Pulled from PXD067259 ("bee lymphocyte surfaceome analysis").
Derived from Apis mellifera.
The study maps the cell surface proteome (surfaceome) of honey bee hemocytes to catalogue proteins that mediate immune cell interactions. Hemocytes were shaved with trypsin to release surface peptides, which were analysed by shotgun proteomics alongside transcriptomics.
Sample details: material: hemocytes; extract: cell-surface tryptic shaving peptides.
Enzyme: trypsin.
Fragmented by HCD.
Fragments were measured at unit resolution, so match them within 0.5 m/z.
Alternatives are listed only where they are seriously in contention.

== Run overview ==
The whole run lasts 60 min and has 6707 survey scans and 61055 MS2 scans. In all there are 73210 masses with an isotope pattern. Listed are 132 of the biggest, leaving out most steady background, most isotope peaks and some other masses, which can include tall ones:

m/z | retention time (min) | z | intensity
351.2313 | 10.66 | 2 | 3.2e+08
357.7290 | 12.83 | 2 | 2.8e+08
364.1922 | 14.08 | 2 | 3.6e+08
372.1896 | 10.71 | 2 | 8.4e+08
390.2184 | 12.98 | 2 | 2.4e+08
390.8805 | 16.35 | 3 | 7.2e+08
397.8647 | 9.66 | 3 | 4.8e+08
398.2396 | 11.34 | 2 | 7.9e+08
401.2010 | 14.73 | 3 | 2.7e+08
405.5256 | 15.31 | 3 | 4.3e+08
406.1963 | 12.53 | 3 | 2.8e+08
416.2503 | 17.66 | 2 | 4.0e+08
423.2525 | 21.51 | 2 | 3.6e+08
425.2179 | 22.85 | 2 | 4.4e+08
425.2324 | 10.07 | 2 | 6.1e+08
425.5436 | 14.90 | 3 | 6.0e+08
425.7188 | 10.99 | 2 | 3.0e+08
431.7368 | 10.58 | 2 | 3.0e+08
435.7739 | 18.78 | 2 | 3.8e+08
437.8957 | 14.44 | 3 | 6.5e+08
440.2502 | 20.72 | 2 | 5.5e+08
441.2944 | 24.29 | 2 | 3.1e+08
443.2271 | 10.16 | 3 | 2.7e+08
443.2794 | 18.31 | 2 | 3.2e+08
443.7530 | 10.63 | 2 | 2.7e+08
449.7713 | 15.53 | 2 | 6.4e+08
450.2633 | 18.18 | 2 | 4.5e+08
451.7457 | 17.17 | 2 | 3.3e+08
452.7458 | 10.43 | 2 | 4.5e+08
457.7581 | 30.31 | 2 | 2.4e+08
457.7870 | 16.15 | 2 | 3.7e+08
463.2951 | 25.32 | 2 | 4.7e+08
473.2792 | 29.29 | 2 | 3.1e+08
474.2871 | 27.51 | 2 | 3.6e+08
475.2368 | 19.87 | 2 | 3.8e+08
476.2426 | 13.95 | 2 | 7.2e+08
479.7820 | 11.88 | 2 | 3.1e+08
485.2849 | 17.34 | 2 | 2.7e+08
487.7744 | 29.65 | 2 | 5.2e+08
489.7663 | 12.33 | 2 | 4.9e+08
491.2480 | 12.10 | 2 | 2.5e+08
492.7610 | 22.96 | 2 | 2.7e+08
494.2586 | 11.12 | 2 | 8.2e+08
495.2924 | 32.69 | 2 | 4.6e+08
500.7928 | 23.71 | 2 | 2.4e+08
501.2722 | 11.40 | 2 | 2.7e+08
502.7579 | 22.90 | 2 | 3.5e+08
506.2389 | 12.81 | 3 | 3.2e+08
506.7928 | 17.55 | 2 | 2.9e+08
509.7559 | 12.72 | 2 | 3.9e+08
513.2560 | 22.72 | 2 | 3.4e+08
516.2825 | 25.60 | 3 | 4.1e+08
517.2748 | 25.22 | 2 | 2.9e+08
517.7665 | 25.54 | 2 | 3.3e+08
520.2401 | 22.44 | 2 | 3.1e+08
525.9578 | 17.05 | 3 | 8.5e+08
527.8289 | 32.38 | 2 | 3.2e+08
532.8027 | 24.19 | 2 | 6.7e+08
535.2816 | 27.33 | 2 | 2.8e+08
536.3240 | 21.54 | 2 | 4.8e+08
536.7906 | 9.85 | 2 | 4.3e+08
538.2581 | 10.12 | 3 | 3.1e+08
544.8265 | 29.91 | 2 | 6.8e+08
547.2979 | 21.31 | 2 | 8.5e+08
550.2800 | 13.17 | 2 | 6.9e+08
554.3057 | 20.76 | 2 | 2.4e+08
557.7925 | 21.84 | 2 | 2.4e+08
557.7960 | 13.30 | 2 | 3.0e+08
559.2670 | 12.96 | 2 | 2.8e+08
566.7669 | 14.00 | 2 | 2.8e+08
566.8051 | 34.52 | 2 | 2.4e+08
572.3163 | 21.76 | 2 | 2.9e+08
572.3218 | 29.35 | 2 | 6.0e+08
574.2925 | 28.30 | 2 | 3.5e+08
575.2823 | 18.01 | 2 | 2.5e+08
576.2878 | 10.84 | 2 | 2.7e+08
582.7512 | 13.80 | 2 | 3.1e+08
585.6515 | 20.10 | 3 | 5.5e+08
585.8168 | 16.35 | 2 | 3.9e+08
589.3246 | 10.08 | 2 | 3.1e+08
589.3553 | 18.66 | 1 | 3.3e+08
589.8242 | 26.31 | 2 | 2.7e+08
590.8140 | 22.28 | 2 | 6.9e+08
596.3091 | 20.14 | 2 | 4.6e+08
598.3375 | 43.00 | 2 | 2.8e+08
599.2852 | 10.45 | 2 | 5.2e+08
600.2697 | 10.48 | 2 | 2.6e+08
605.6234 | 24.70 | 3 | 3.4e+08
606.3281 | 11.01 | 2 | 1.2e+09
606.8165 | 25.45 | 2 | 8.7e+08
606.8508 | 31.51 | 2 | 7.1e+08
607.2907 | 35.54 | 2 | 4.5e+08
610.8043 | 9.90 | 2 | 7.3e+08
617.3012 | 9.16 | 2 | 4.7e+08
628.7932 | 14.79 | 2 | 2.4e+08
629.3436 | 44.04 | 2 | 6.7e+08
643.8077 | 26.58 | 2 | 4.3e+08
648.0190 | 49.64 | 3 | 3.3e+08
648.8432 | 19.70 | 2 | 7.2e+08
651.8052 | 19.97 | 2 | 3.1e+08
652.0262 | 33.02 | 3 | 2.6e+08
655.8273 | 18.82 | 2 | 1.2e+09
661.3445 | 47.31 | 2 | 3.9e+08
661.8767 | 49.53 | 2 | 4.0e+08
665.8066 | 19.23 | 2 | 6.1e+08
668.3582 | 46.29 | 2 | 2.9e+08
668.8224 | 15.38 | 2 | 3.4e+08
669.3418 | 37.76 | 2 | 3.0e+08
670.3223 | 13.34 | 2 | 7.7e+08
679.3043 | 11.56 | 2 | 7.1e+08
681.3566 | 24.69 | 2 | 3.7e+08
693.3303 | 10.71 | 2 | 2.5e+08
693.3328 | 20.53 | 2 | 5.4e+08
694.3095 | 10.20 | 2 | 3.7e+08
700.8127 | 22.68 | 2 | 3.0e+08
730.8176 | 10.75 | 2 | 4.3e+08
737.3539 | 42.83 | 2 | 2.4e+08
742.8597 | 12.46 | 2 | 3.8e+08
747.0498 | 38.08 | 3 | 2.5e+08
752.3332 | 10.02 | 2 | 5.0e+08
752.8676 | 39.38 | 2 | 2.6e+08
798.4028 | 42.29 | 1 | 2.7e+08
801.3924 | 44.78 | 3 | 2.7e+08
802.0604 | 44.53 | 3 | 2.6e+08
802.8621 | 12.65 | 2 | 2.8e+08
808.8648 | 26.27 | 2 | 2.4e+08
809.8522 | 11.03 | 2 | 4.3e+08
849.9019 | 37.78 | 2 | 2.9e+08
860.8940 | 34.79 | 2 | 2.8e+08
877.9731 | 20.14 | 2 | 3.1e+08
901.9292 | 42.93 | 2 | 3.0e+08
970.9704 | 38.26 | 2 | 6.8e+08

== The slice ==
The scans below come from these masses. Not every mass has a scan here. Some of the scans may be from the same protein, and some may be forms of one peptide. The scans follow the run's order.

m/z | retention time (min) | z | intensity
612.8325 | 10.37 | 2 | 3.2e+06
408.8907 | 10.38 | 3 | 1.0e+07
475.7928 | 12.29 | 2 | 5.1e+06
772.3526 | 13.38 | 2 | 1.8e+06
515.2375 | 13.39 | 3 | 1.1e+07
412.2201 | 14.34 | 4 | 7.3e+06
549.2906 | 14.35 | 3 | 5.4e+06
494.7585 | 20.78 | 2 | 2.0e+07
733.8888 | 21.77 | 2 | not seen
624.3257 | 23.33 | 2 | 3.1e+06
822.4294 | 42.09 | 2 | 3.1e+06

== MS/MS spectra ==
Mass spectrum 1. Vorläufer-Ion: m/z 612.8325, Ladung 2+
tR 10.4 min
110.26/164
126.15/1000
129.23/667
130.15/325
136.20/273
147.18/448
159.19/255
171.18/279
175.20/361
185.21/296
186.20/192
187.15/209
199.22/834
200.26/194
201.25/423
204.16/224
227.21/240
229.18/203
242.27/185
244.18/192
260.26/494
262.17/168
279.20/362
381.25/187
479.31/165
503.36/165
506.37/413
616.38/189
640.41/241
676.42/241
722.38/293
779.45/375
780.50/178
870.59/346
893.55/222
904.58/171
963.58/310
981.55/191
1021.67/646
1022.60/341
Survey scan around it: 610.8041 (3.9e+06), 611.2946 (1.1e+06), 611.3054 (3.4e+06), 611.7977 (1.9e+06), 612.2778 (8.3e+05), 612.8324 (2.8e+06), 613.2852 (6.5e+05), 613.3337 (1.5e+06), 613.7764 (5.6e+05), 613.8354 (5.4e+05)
What each peak is: y(1) 147.18; y(2) 260.26; y(4) 503.36; y(5) 640.41; y(7) 870.59; b(2) 227.21; b(6) 722.38; y(1)-H2O 129.23; y(2)-H2O 242.27; y(8)-NH3 981.55; a(2) 199.22; immonium H 110.26
Proposed peptide: LLQTEHQDLK, probability 99%

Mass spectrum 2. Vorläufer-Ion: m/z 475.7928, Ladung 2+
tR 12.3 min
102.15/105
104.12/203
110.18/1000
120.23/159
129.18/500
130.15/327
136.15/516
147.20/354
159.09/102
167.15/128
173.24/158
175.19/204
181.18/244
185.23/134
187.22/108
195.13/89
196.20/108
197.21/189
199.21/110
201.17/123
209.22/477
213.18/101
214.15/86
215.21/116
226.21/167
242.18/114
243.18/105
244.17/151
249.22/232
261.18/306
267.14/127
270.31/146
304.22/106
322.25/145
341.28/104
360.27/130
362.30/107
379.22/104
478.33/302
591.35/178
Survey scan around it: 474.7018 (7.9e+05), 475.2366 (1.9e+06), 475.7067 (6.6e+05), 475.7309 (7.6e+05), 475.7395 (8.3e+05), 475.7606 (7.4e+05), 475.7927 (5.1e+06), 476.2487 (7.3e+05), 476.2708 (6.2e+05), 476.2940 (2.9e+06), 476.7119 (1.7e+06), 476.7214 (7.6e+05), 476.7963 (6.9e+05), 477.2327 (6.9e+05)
What each peak is: y(1) 147.20; y(2) 261.18; y(3) 360.27; b(2) 209.22; b(3) 322.25; b(4) 379.22; b(5) 478.33; b(6) 591.35; y(1)-H2O 129.18; y(2)-NH3 244.17; b(3)-H2O 304.22; a(2) 181.18
Proposed peptide: HALGVIVNK, probability 99%

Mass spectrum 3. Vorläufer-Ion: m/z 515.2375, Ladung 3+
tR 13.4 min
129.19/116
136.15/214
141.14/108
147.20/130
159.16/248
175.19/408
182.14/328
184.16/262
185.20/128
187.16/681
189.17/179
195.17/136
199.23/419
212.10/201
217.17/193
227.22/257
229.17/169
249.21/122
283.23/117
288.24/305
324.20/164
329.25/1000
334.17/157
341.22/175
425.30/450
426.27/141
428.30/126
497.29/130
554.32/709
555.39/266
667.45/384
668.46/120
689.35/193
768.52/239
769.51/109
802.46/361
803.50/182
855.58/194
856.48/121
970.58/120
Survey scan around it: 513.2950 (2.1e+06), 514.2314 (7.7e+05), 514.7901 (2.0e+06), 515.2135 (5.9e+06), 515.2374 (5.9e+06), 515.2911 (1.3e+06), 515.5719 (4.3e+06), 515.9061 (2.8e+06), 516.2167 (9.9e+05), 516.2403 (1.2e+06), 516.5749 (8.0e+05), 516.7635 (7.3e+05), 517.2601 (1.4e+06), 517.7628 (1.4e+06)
What each peak is: y(1) 175.19; y(2) 288.24; y(3) 425.30; y(4) 554.32; y(5) 667.45; y(5) 2+ 334.17; y(6) 768.52; y(7) 855.58; y(7) 2+ 428.30; y(8) 970.58; b(2) 229.17; b(6) 689.35; b(2)-NH3 212.10; b(3)-NH3 341.22; y(3) isotope 426.27; y(4) isotope 555.39; y(5) isotope 668.46; y(6) isotope 769.51; y(7) isotope 856.48
Proposed peptide: NNEDTDSTIEHLR, probability 99%

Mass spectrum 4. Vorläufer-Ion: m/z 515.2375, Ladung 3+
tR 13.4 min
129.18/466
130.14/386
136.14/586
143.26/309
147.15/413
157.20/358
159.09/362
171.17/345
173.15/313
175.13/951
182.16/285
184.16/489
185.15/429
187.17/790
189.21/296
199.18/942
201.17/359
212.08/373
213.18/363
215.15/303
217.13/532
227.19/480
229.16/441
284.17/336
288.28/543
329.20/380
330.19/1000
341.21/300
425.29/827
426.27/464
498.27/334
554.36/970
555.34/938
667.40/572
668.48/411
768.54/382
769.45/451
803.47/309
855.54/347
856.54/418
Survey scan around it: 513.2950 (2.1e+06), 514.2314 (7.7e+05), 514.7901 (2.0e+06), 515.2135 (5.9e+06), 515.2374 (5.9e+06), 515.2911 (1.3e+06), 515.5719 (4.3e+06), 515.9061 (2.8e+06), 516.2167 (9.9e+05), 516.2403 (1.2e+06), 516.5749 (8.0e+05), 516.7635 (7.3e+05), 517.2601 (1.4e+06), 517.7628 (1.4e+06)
Same precursor as scan 3 and at about the same time. The peaks in common include that scan's b(2), y(1), y(2), y(3), y(4), y(5), y(6) and y(7).
What each peak is: y(1) 175.13; y(2) 288.28; y(3) 425.29; y(4) 554.36; y(5) 667.40; y(6) 768.54; y(7) 855.54; b(2) 229.16; y(1)-H2O 157.20; b(3)-NH3 341.21; a(2) 201.17; a(3) 330.19
Proposed peptide: NNEDTDSTIEHLR, probability 99%

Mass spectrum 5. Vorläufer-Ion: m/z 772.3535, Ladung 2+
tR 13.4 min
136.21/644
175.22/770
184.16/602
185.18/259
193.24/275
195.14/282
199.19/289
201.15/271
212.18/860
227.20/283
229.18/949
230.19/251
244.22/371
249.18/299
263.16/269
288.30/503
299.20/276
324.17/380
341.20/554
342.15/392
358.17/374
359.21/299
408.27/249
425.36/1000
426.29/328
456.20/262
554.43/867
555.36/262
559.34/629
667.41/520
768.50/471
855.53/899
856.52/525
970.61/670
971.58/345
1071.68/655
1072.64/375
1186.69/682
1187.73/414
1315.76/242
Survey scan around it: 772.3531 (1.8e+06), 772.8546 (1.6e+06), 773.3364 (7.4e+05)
Same neutral mass as scan 3, at another charge and at about the same time. Shared peaks include that scan's y(1), y(2), y(3), y(4), y(5), y(6), y(7) and y(8).
What each peak is: y(1) 175.22; y(2) 288.30; y(3) 425.36; y(4) 554.43; y(5) 667.41; y(6) 768.50; y(7) 855.53; y(8) 970.61; y(9) 1071.68; y(10) 1186.69; y(11) 1315.76; b(2) 229.18; b(3) 358.17; y(3)-NH3 408.27; b(2)-NH3 212.18; b(3)-NH3 341.20; b(4)-NH3 456.20; a(2) 201.15; y(3) isotope 426.29; y(4) isotope 555.36; y(7) isotope 856.52; y(8) isotope 971.58; y(9) isotope 1072.64; y(10) isotope 1187.73
Proposed peptide: NNEDTDSTIEHLR, probability 99%

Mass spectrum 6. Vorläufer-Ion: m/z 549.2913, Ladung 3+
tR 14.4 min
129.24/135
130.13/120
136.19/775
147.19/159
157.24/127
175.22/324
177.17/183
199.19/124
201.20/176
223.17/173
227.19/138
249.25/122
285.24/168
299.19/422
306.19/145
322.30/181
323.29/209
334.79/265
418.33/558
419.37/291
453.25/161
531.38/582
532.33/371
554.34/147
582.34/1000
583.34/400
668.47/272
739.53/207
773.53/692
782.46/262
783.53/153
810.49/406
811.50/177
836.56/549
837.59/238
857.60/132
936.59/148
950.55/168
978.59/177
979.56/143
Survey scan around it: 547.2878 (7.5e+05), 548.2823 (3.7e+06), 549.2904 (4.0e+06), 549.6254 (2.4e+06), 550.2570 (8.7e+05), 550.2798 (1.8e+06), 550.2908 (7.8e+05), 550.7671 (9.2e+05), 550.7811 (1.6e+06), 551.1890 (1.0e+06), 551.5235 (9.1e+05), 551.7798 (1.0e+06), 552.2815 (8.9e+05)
What each peak is: y(1) 175.22; y(4) 418.33; y(5) 531.38; y(6) 668.47; y(6) 2+ 334.79; y(7) 739.53; y(8) 836.56; y(9) 3+ 323.29; b(2) 285.24; b(4) 453.25; b(4) 2+ 227.19; b(5) 582.34; b(7) 810.49; b(9) 978.59; y(1)-H2O 157.24; a(1) 129.24; a(5) 554.34; y(9)-NH3 or a(9) 950.55; b(5) isotope 583.34; b(7) isotope 811.50; y(8) isotope 837.59
Proposed peptide: RQPAEPMPAHIVSGR, probability 99%

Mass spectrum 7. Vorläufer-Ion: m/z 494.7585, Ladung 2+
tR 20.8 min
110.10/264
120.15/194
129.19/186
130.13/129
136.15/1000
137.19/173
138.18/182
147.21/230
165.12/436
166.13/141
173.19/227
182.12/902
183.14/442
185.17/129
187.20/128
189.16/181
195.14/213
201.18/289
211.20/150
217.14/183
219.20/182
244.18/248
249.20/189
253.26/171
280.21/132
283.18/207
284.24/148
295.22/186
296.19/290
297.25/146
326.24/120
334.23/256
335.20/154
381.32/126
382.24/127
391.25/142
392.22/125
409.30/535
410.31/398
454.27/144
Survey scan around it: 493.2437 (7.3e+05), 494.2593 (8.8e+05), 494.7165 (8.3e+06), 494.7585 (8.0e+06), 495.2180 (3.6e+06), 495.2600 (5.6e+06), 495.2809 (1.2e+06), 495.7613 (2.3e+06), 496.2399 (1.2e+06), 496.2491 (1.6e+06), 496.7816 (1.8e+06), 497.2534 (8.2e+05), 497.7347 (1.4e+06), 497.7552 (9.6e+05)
What each peak is: y(1) 182.12; y(2) 283.18; b(2) 195.14; b(3) 296.19; b(4) 409.30; b(4)-H2O 391.25; immonium Y 136.15
Proposed peptide: HGTIPLSTY, probability 99%

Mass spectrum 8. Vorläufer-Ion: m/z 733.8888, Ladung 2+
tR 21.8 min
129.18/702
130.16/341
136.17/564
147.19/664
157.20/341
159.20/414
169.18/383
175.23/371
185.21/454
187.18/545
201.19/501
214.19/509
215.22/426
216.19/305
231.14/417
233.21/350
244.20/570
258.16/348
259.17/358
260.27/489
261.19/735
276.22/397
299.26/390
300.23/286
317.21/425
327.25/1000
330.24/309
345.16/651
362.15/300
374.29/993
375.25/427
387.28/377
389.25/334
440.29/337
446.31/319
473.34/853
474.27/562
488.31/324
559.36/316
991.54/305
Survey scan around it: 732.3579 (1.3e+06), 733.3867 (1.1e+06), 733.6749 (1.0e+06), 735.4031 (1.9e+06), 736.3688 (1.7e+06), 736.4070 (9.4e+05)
What each peak is: nothing assigned
Proposed peptide: no peptide assigned

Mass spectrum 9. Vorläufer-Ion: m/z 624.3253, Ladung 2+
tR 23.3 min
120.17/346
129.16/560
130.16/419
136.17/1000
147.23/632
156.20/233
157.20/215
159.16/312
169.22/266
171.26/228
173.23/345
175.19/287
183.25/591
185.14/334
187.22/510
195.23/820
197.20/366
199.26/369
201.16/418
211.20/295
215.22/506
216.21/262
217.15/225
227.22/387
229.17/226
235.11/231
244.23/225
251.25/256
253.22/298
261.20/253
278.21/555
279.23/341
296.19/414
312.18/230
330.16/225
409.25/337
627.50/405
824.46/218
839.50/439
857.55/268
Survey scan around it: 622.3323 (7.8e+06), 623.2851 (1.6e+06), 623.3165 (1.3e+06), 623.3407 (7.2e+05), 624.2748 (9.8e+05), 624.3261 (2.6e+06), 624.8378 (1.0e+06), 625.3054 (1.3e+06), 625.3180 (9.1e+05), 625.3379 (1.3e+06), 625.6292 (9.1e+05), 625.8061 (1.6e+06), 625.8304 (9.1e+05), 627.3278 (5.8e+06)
Compared with scan 7, this peptide measures about 259.13 Da heavier. Shared peaks include that scan's b(2), b(3) and b(4).
What each peak is: y(1) 147.23; y(2) 278.21; y(7) 839.50; b(2) 195.23; b(3) 296.19; b(4) 409.25; y(1)-H2O 129.16; y(2)-NH3 261.20; immonium Y 136.17
Proposed peptide: HGTIPLSTYMK, probability 99%

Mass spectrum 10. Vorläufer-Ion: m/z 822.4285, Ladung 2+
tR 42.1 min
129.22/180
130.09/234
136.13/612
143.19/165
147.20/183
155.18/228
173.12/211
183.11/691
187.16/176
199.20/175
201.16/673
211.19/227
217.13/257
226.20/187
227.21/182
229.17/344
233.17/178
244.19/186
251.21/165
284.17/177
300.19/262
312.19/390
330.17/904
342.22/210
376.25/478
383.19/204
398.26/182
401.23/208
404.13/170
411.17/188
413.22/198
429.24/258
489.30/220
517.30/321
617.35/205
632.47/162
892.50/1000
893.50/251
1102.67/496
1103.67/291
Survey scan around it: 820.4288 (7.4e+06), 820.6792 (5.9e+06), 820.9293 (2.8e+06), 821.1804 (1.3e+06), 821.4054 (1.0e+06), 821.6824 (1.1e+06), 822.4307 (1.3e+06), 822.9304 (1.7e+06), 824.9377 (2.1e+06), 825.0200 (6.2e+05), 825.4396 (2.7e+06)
What each peak is: y(1) 147.20; y(3) 404.13; y(4) 517.30; y(5) 632.47; y(7) 892.50; y(9) 1102.67; b(2) 201.16; b(3) 330.17; b(4) 429.24; y(1)-H2O 129.22; y(1)-NH3 130.09; b(2)-H2O 183.11; b(3)-H2O 312.19; b(4)-H2O 411.17; a(2) 173.12; a(4) 401.23; immonium Y 136.13; y(7) isotope 893.50; y(9) isotope 1103.67
Proposed peptide: EAEVLPLPYDLQEK, probability 99%

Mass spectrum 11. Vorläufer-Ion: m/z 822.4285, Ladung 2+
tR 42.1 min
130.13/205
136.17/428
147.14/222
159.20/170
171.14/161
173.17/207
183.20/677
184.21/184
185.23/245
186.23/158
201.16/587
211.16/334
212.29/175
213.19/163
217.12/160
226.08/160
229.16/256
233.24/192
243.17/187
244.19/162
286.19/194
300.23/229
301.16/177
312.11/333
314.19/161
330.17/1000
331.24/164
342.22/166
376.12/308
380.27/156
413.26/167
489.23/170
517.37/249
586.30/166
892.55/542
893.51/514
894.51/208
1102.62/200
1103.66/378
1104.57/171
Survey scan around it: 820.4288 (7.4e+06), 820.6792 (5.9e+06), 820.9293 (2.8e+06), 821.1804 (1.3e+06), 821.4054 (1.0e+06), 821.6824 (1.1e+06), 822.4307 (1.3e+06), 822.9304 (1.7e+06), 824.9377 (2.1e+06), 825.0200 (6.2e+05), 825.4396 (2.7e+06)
Same precursor as scan 10 and at about the same time. Recurring here: scan 10's b(2), b(3), y(1), y(4), y(7) and y(9).
What each peak is: y(1) 147.14; y(4) 517.37; y(7) 892.55; y(9) 1102.62; b(2) 201.16; b(3) 330.17; y(1)-NH3 130.13; b(2)-H2O 183.20; b(3)-H2O 312.11; a(2) 173.17; immonium Y 136.17
Proposed peptide: EAEVLPLPYDLQEK, probability 90%

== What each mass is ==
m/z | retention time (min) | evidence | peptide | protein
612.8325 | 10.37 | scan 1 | LLQTEHQDLK | Golgi integral membrane protein 4 isoform X1 (A0A7M7GUX0)
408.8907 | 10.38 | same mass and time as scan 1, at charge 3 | LLQTEHQDLK | Golgi integral membrane protein 4 isoform X1 (A0A7M7GUX0)
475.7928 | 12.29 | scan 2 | HALGVIVNK | Large ribosomal subunit protein eL21 (A0A7M7G139)
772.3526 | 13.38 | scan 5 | NNEDTDSTIEHLR | Golgi integral membrane protein 4 isoform X1 (A0A7M7GUX0)
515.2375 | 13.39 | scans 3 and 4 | NNEDTDSTIEHLR | Golgi integral membrane protein 4 isoform X1 (A0A7M7GUX0)
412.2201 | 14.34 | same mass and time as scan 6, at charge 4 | RQPAEPMPAHIVSGR | Large ribosomal subunit protein eL21 (A0A7M7G139)
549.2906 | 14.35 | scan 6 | RQPAEPMPAHIVSGR | Large ribosomal subunit protein eL21 (A0A7M7G139)
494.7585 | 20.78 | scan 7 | HGTIPLSTY | Large ribosomal subunit protein eL21 (A0A7M7G139)
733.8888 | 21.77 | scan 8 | unassigned | -
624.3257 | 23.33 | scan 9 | HGTIPLSTYMK | Large ribosomal subunit protein eL21 (A0A7M7G139)
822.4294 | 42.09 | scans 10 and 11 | EAEVLPLPYDLQEK | Golgi integral membrane protein 4 isoform X1 (A0A7M7GUX0)

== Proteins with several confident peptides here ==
- Scans 1, 3, 4, 5, 10 and 11: 3 peptides of Golgi integral membrane protein 4 isoform X1 (LOC100578253, A0A7M7GUX0). These scans cover residues 118-127, 193-205 and 320-333 of its 470 residues.
- Scans 2, 6, 7 and 9: 4 peptides of Large ribosomal subunit protein eL21 (726056, A0A7M7G139). These scans cover residues 22-32, 70-78 and 130-144 of its 159 residues.